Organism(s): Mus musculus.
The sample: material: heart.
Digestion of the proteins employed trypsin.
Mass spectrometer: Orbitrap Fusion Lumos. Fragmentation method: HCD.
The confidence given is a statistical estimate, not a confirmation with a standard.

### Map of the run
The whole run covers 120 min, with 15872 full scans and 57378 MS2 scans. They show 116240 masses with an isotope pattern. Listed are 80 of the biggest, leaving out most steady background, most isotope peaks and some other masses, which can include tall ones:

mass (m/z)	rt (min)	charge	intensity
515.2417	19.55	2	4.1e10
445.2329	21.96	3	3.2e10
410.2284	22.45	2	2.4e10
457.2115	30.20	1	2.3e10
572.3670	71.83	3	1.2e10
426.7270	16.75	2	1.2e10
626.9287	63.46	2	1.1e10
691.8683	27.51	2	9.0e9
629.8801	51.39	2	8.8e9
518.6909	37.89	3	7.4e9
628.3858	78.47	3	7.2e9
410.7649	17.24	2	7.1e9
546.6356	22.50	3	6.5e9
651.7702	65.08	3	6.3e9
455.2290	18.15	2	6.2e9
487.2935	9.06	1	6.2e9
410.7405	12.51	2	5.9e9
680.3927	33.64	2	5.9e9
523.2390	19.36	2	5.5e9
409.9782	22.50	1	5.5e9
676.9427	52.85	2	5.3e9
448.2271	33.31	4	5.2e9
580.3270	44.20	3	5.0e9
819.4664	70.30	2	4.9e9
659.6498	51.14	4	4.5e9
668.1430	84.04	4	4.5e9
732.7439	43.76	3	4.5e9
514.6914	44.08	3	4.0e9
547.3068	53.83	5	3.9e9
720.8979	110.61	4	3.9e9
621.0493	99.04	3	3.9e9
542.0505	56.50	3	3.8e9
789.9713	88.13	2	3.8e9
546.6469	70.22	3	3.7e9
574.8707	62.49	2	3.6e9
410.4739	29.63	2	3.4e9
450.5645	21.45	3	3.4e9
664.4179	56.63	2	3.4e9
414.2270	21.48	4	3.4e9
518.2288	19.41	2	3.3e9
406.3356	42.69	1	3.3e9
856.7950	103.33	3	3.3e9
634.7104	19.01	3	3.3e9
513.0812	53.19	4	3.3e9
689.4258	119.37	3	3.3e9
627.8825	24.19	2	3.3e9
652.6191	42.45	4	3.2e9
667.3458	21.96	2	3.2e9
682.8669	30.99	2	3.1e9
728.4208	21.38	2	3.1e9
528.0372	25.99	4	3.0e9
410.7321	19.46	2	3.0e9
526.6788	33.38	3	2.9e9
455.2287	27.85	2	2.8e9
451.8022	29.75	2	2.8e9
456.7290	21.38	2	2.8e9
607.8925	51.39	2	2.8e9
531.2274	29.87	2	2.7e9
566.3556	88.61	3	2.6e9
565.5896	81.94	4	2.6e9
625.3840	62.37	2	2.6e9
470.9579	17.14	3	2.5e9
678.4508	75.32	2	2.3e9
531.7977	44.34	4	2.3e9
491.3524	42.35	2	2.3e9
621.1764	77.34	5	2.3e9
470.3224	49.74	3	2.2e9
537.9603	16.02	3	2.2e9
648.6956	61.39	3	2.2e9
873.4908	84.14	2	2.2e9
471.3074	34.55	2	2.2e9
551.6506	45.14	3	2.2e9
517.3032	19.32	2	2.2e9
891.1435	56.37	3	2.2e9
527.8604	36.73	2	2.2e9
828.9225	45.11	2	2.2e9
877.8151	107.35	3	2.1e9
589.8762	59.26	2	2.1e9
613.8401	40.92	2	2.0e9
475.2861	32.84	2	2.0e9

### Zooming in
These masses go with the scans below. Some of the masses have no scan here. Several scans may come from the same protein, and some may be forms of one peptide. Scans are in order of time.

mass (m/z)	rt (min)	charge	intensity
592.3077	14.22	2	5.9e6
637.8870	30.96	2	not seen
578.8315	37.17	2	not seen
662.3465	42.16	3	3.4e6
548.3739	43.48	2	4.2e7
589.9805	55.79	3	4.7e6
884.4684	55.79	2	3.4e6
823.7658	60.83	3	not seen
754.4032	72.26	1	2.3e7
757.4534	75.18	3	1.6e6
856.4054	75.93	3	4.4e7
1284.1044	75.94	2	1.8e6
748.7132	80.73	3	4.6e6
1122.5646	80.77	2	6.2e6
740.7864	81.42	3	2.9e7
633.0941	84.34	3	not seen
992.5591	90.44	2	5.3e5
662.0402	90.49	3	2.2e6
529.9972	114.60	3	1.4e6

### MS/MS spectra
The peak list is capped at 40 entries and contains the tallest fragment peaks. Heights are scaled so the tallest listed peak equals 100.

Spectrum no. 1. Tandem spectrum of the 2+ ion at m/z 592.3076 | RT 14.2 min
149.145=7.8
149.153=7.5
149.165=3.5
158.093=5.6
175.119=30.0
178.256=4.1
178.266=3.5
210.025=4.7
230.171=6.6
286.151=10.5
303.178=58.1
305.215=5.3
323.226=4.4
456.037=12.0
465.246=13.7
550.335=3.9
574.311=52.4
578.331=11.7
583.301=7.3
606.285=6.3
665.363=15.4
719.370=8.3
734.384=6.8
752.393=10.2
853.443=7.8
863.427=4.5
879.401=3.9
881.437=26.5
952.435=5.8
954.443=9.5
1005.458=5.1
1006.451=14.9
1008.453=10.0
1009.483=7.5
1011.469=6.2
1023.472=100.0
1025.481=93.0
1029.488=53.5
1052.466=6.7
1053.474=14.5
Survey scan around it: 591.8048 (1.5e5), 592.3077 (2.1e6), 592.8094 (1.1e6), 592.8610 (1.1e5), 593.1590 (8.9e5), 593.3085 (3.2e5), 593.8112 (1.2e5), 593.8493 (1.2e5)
Fragment matches:
- 303.178: y2
- 175.119: y1
- 881.437: b5
- 665.363: b3
- 465.246: b1
- 578.331: b2
- 286.151: y2-NH3
- 752.393: b4
- 719.370: y6
- 853.443: a5
- 583.301: parent-H2O++
- 734.384: b4-H2O
- 606.285: y5
- 158.093: y1-NH3
- 305.215: intact tag
- 863.427: b5-H2O
- 550.335: a2
Top hit: [TMTpro]-C[Carbamidomethyl]LSSEQR
Estimated confidence: 99%

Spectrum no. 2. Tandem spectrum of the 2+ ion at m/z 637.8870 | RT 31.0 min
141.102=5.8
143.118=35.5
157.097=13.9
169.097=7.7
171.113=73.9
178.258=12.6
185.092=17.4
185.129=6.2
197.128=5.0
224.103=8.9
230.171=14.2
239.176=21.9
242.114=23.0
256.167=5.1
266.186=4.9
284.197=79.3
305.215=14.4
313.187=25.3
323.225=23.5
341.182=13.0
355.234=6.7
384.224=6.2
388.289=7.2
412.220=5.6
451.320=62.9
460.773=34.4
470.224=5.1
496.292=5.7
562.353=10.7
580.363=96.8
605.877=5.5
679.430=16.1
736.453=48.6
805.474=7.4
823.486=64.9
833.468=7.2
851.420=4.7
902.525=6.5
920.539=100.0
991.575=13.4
Fragment matches:
- 920.539: y6
- 580.363: y2
- 284.197: b3
- 171.113: b2
- 823.486: y5
- 451.320: y1
- 736.453: y4
- 143.118: a2
- 460.773: y6++
- 242.114: int. PSG
- 185.092: int. PS
- 679.430: y3
- 305.215: intact tag
- 157.097: int. GV
- 991.575: y7
- 341.182: int. PSGV
- 562.353: y2-H2O
- 224.103: int. PSG-H2O
- 169.097: int. AP
- 805.474: y5-H2O
- 355.234: b4
- 902.525: y6-H2O
- 185.129: int. IA
- 141.102: int. AP-CO
- 496.292: y7++
- 470.224: int. PSGVE
- 266.186: b3-H2O
Top hit: AVIAPSGVEK[TMTpro]
Estimated confidence: 99%

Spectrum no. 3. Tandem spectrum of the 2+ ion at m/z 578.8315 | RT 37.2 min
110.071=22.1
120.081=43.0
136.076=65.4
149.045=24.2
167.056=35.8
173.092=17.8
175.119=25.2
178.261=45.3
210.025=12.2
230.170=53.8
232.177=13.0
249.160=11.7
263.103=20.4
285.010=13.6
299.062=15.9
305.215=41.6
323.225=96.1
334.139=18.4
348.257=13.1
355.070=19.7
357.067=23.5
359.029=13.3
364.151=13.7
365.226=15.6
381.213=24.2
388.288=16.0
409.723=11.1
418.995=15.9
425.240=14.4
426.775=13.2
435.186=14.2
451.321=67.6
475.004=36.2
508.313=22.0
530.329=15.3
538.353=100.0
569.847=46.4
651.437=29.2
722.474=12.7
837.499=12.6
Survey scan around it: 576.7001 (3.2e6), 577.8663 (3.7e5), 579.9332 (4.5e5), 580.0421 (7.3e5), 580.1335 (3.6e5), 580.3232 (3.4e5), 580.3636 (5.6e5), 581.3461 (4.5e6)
Fragment matches:
- 538.353: y2
- 451.321: y1
- 120.081: immonium F
- 305.215: intact tag
- 651.437: y3
- 334.139: int. FDA
- 173.092: b2
- 435.186: b4
- 364.151: int. TFD
- 722.474: y4
- 837.499: y5
Top hit: ATFDAISK[TMTpro]
Estimated confidence: 99%

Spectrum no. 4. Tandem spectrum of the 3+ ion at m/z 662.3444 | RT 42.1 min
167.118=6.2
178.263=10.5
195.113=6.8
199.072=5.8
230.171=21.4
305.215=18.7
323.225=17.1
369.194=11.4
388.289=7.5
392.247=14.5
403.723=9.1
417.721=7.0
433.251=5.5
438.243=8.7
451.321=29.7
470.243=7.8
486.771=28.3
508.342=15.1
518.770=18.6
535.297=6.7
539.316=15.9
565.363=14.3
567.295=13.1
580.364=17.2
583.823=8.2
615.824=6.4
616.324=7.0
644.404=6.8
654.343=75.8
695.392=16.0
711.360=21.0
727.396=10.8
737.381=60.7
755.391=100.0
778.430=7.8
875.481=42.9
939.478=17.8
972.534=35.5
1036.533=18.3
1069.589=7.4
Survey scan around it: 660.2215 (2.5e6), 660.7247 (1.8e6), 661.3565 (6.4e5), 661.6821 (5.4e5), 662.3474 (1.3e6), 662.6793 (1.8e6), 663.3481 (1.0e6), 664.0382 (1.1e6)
Fragment matches:
- 755.391: b4
- 654.343: b3
- 737.381: b4-H2O
- 875.481: y5-CH4SO
- 972.534: y6-CH4SO
- 451.321: y1
- 486.771: y6-CH4SO++
- 305.215: intact tag
- 518.770: y6++
- 1036.533: y6
- 939.478: y5
- 580.364: y2
- 695.392: y3
- 539.316: b2
- 392.247: b1
- 567.295: y7++
- 727.396: a4
- 438.243: y5-CH4SO++
- 583.823: y8-CH4SO++
- 778.430: y4-CH4SO
- 470.243: y5++
- 1069.589: y7-CH4SO
- 616.324: y8++ isotope
- 195.113: int. PP
- 535.297: y7-CH4SO++
- 615.824: y8++
- 167.118: int. PP-CO
Top hit: [TMTpro]-SFDTPPPPM[Oxidation]DEK[TMTpro]
Estimated confidence: 99%

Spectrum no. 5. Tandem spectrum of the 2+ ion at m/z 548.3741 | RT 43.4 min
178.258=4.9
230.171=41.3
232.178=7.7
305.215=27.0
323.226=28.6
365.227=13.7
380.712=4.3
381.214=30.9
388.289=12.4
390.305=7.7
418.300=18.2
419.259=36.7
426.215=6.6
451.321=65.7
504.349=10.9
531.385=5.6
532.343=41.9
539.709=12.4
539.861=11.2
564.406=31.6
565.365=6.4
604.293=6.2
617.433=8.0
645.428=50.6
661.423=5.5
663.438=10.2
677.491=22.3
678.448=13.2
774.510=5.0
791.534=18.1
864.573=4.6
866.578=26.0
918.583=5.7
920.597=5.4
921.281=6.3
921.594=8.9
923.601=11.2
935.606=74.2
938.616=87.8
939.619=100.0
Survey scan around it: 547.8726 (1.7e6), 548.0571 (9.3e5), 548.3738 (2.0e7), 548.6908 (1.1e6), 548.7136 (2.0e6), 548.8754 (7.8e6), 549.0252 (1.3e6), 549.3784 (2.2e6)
Fragment matches: no ion series assigned
Top hit: unidentified

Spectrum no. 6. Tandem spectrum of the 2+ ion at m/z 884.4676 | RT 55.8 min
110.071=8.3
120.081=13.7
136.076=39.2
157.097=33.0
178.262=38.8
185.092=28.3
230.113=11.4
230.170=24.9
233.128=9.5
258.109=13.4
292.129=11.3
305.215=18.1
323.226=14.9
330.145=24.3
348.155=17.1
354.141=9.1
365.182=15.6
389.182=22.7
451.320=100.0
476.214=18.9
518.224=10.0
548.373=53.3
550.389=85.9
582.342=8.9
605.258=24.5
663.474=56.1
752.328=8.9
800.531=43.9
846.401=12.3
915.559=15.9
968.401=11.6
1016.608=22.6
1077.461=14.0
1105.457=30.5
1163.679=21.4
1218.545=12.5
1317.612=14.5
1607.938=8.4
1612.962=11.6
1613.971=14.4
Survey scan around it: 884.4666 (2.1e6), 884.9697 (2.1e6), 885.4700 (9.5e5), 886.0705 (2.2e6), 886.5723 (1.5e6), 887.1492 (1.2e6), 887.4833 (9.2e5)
Fragment matches:
- 451.320: y1
- 550.389: y2
- 663.474: y3
- 800.531: y4
- 136.076: immonium Y
- 157.097: a2
- 1105.457: b9
- 185.092: b2
- 605.258: b5
- 330.145: b3-H2O
- 389.182: int. PYQ
- 1016.608: y6
- 1163.679: y7
- 476.214: b4
- 305.215: intact tag
- 348.155: b3
- 915.559: y5
- 1317.612: b11
- 1077.461: a9
- 120.081: immonium F
- 258.109: int. QE
- 1218.545: b10
- 968.401: b8
- 230.113: int. QE-CO
- 292.129: int. YQ
- 518.224: int. PYQE
- 354.141: int. TDH
- 582.342: y7++
- 752.328: b6
- 110.071: immonium H
Top hit: SPYQEFTDHLVK[TMTpro]
Estimated confidence: 99%

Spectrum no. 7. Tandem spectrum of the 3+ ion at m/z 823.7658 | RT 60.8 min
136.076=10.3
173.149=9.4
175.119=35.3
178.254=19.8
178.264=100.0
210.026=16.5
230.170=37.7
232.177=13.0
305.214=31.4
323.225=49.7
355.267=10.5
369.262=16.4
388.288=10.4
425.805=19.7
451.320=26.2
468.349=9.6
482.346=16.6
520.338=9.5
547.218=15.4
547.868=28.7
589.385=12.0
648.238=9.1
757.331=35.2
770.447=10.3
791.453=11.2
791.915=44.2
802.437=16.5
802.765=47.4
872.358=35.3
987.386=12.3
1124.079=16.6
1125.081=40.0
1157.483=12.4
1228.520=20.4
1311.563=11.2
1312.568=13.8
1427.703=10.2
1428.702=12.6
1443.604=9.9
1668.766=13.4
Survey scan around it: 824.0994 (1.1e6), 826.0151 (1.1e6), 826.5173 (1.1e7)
Fragment matches:
- 175.119: y1
- 872.358: y7
- 757.331: y6
- 305.214: intact tag
- 547.868: b4++
- 1228.520: y11
- 425.805: b2++
- 482.346: b3++
- 802.437: parent-CH4SO+++
- 369.262: b1++
- 1312.568: y12-CH4SO isotope
- 1668.766: y15-CH4SO
- 1157.483: y10
- 987.386: y8
- 1311.563: y12-CH4SO
- 136.076: immonium Y
Top hit: [TMTpro]-K[TMTpro]LLMM[Oxidation]AGIDDC[Carbamidomethyl]YTSAR
Estimated confidence: 95%

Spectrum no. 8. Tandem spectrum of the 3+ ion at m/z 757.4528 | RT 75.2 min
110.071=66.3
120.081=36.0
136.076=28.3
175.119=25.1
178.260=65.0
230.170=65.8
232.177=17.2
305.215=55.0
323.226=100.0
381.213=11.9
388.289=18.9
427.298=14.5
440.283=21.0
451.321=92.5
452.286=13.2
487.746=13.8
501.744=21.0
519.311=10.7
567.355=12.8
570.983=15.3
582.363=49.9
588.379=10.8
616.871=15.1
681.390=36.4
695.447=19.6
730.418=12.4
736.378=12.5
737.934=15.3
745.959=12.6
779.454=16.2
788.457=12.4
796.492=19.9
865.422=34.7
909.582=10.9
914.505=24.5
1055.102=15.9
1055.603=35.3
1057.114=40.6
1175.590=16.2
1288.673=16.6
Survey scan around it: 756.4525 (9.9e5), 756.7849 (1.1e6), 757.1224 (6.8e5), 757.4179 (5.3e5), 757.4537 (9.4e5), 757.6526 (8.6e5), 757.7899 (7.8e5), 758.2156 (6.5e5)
Fragment matches:
- 451.321: y1
- 305.215: intact tag
- 582.363: y2
- 681.390: b6++
- 120.081: immonium F
- 136.076: immonium Y
- 796.492: y4
- 695.447: y3
- 737.934: b7++
- 616.871: b5++
- 452.286: b1
- 788.457: b8++
- 909.582: y5
Top hit: [TMTpro]-FK[TMTpro]NYAELTIMK[TMTpro]
Estimated confidence: 99%

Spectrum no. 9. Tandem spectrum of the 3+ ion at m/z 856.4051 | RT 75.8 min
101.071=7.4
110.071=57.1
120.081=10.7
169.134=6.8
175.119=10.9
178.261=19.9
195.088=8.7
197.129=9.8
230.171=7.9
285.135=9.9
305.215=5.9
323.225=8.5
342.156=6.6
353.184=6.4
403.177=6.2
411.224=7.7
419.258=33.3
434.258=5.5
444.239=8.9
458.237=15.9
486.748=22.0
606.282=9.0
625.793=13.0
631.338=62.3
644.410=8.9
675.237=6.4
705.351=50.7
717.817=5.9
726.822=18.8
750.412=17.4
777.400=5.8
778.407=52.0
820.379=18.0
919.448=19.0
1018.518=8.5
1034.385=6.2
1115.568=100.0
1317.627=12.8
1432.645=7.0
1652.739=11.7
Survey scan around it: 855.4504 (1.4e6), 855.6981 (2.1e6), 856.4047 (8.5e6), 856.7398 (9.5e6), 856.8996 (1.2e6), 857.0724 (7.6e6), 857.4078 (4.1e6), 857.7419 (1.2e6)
Fragment matches:
- 1115.568: y9
- 631.338: b3
- 110.071: immonium H
- 778.407: b4
- 705.351: y5
- 419.258: b1
- 486.748: b6++
- 919.448: y7
- 726.822: b10++
- 820.379: y6
- 750.412: a4
- 458.237: b5++
- 625.793: b8++
- 1317.627: y11
- 1652.739: y14
- 175.119: y1
- 120.081: immonium F
- 285.135: int. FH
- 197.129: int. PV
- 606.282: y4
- 195.088: int. HG
- 1018.518: y8
- 411.224: int. DPVV
- 1432.645: y12
- 169.134: int. PV-CO
- 342.156: int. FHG
- 353.184: y5++
- 403.177: y3-NH3
- 305.215: intact tag
- 717.817: b10-H2O++
Top hit: [TMTpro]-NPDFHGYDSDPVVDVWNMR
Estimated confidence: 99%

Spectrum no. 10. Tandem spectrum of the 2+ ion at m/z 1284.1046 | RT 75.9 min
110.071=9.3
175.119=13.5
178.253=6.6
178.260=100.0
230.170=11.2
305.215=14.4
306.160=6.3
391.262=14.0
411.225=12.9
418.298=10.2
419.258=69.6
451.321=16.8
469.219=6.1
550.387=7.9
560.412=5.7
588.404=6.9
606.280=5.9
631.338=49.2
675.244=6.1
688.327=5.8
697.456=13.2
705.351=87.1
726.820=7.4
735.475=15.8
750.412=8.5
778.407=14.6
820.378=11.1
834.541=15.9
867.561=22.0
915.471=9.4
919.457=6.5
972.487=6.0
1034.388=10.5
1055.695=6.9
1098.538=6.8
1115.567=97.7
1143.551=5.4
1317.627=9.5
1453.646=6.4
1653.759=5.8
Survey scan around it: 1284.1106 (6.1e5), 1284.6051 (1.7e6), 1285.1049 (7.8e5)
The same neutral mass as scan 9, in a different charge state and at about the same time. Shared peaks include that scan's b4, b10++, y1, y4, y5, y6, y9 and y11.
Fragment matches:
- 1115.567: y9
- 705.351: y5
- 419.258: b1
- 631.338: b3
- 778.407: b4
- 305.215: intact tag
- 391.262: a1
- 175.119: y1
- 411.225: int. DPVV
- 820.378: y6
- 1317.627: y11
- 915.471: b5
- 110.071: immonium H
- 750.412: a4
- 726.820: b10++
- 1098.538: y9-NH3
- 306.160: y2
- 972.487: b6
- 606.280: y4
- 688.327: y5-NH3
Top hit: [TMTpro]-NPDFHGYDSDPVVDVWNMR
Estimated confidence: 99%

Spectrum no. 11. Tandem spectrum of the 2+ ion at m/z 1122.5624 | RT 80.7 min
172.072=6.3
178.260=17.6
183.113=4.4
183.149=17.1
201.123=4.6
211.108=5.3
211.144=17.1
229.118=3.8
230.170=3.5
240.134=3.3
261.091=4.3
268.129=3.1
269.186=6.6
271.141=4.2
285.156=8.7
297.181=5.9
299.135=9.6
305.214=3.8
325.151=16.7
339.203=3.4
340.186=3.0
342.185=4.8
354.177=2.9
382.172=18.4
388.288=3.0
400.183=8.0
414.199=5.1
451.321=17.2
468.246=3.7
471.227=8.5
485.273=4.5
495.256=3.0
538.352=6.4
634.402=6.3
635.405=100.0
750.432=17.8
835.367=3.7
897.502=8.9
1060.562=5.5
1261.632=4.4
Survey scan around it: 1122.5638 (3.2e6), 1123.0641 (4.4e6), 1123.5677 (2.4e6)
Fragment matches:
- 635.405: y3
- 382.172: b4-H2O
- 750.432: y4
- 451.321: y1
- 211.144: int. LP
- 183.149: int. LP-CO
- 325.151: b3-H2O
- 897.502: y5
- 285.156: int. NGL
- 471.227: int. PIME
- 400.183: b4
- 538.352: y2
- 172.072: int. NG
- 1060.562: y6
- 211.108: b2-H2O
- 342.185: int. PIM
- 201.123: a2
- 1261.632: y8
- 261.091: int. ME
- 271.141: int. VNG
- 305.214: intact tag
- 229.118: b2
- 495.256: b5-H2O
Top hit: EVNGLPIMESNYFDPSK[TMTpro]
Estimated confidence: 99%

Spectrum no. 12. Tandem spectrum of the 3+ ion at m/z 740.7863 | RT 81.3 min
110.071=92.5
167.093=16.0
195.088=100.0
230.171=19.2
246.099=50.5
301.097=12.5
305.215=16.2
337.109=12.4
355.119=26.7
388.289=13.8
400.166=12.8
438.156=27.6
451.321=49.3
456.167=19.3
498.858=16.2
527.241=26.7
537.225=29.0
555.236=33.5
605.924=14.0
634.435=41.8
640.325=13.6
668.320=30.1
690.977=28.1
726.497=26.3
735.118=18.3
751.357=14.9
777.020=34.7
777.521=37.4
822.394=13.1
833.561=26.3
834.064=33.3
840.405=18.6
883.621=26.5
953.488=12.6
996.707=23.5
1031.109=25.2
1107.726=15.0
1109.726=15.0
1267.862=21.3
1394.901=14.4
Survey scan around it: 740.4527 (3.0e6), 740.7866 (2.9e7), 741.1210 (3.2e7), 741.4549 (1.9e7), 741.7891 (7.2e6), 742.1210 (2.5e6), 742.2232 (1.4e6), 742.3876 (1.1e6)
Fragment matches:
- 451.321: y1
- 777.521: y8++ isotope
- 777.020: y8++
- 668.320: b3
- 726.497: y7++
- 735.118: parent-NH3+++
- 305.215: intact tag
- 751.357: b4-H2O
- 605.924: y5++
- 640.325: a3
Top hit: [TMTpro]-M[Oxidation]SETLQLIK[TMTpro]TK[TMTpro]
Estimated confidence: 40%
Not ruled out: something unlisted (confidence 60%)

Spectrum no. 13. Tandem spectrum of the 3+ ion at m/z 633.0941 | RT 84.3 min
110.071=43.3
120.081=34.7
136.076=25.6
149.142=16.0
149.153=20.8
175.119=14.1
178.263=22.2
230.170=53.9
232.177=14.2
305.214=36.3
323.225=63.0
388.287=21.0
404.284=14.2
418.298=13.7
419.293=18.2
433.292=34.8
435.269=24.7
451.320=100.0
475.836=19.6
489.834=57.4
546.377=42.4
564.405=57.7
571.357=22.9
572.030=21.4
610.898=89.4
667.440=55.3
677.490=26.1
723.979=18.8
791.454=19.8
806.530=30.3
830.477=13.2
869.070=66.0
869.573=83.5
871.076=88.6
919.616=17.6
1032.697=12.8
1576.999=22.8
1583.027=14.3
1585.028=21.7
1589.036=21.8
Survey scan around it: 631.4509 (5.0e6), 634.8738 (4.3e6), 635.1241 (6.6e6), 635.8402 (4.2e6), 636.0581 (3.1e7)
Fragment matches:
- 451.320: y1
- 610.898: b6++
- 564.405: y2
- 489.834: b4++
- 667.440: b7++
- 546.377: b5++
- 305.214: intact tag
- 433.292: b3++
- 806.530: y4
- 677.490: y3
- 723.979: b8++
- 919.616: y5
- 1032.697: y6
Top hit: [TMTpro]-K[TMTpro]GALLELLK[TMTpro]
Estimated confidence: 99%

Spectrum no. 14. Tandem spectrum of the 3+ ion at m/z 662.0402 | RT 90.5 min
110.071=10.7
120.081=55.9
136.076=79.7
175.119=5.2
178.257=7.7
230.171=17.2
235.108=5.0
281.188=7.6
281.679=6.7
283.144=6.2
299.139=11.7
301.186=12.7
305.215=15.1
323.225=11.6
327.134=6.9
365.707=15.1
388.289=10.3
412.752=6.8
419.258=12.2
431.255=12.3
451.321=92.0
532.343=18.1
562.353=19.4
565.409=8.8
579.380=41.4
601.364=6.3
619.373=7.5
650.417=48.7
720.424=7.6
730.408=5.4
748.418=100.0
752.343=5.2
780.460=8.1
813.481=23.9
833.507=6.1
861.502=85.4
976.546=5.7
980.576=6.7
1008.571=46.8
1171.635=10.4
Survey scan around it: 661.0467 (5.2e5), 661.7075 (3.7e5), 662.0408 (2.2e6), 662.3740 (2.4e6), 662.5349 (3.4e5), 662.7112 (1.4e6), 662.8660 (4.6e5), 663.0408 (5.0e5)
Fragment matches:
- 748.418: b4
- 451.321: y1
- 861.502: b5
- 136.076: immonium Y
- 120.081: immonium F
- 650.417: y3
- 1008.571: b6
- 579.380: y2
- 813.481: y4
- 562.353: y2-NH3
- 532.343: b2
- 305.215: intact tag
- 419.258: b1
- 299.139: int. YY-CO
- 1171.635: b7
- 720.424: a4
- 619.373: b3
- 327.134: int. YY
- 281.679: y2-NH3++
- 980.576: a6
- 601.364: b3-H2O
- 833.507: a5
- 976.546: y5
- 730.408: b4-H2O
- 235.108: int. YA
Top hit: [TMTpro]-NISELFYYAQK[TMTpro]
Estimated confidence: 99%

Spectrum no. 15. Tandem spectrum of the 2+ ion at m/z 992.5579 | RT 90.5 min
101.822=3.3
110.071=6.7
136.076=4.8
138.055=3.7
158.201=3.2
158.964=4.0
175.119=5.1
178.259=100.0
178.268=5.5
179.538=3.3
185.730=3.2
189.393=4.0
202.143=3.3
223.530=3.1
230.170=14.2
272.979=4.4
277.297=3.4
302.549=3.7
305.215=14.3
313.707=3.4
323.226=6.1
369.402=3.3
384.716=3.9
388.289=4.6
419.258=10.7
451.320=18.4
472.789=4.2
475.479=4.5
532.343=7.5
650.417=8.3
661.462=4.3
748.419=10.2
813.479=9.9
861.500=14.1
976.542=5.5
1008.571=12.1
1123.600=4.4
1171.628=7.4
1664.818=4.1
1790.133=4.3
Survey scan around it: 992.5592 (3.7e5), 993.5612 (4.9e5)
The same neutral mass as scan 14, at another charge and at about the same time. Recurring here: that scan's b4, b5, b6, b7, y1, y3, y4 and y5.
Fragment matches:
- 451.320: y1
- 305.215: intact tag
- 861.500: b5
- 1008.571: b6
- 419.258: b1
- 748.419: b4
- 813.479: y4
- 650.417: y3
- 532.343: b2
- 1171.628: b7
- 976.542: y5
- 136.076: immonium Y
- 1123.600: y6
Top hit: [TMTpro]-NISELFYYAQK[TMTpro]
Estimated confidence: 99%

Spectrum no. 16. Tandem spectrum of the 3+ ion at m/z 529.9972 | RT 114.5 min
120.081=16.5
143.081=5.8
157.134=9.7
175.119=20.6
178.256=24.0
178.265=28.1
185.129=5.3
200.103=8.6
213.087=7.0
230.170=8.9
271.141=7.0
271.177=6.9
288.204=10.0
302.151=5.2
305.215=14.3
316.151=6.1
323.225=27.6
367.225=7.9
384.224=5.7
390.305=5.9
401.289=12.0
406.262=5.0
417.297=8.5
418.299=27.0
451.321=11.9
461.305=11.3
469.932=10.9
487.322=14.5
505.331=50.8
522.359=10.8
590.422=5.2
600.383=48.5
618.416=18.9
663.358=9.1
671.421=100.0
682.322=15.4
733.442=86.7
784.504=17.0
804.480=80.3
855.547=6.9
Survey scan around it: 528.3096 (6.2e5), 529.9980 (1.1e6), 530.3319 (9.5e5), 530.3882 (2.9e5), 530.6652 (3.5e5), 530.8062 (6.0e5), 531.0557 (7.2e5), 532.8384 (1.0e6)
Fragment matches:
- 671.421: y6
- 733.442: b4
- 804.480: b5
- 505.331: b2
- 600.383: y5
- 418.299: b1
- 175.119: y1
- 618.416: b3
- 784.504: y7
- 487.322: b2-H2O
- 305.215: intact tag
- 401.289: y3
- 288.204: y2
- 157.134: int. AI-CO
- 200.103: int. AQ
- 271.141: int. AAQ
- 855.547: y8
- 271.177: y2-NH3
- 316.151: int. SID
- 390.305: a1
- 143.081: int. AA
- 384.224: int. IAAQ
- 185.129: int. AI
- 590.422: a3
Top hit: [TMTpro]-LSIDAIAAQLLR
Estimated confidence: 99%

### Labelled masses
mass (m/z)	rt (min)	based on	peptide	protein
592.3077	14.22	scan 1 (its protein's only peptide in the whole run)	[TMTpro]-C[Carbamidomethyl]LSSEQR	Sorbs1 (rests on one peptide)
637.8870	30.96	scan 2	AVIAPSGVEK[TMTpro]	Ndufb11
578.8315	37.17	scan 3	ATFDAISK[TMTpro]	Rps2
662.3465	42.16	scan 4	[TMTpro]-SFDTPPPPM[Oxidation]DEK[TMTpro]	Pgam2
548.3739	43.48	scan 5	unknown	-
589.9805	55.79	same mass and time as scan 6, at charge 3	SPYQEFTDHLVK[TMTpro]	Rps2
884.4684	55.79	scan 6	SPYQEFTDHLVK[TMTpro]	Rps2
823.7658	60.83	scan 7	[TMTpro]-K[TMTpro]LLMM[Oxidation]AGIDDC[Carbamidomethyl]YTSAR	Rps2
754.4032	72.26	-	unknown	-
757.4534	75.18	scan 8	[TMTpro]-FK[TMTpro]NYAELTIMK[TMTpro]	Clasp1
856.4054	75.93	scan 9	[TMTpro]-NPDFHGYDSDPVVDVWNMR	Ndufb11
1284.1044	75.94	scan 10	[TMTpro]-NPDFHGYDSDPVVDVWNMR	Ndufb11
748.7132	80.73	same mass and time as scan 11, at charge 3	EVNGLPIMESNYFDPSK[TMTpro]	Ndufb11
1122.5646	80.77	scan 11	EVNGLPIMESNYFDPSK[TMTpro]	Ndufb11
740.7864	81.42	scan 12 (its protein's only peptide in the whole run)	[TMTpro]-M[Oxidation]SETLQLIK[TMTpro]TK[TMTpro] (only a guess)	Irf9, if the peptide is right (rests on one peptide)
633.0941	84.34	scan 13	[TMTpro]-K[TMTpro]GALLELLK[TMTpro]	Clasp1
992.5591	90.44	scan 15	[TMTpro]-NISELFYYAQK[TMTpro]	Rhot2 (or a close relative)
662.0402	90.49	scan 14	[TMTpro]-NISELFYYAQK[TMTpro]	Rhot2 (or a close relative)
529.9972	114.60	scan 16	[TMTpro]-LSIDAIAAQLLR	Relch

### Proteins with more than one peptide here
- Scans 2, 9, 10 and 11: 3 peptides of NADH dehydrogenase [ubiquinone] 1 beta subcomplex subunit 11, mitochondrial (Ndufb11, O09111). These scans cover residues 34-43, 68-86 and 128-144 of its 151 residues.
- Scans 3, 6 and 7: 3 peptides of Small ribosomal subunit protein uS5 (Rps2, P25444). These scans cover residues 212-227, 239-246 and 264-275 of its 293 residues.
- Scans 8 and 13: 2 peptides of CLIP-associating protein 1 (Clasp1, Q80TV8). These scans cover residues 1319-1327 and 1378-1388 of its 1535 residues.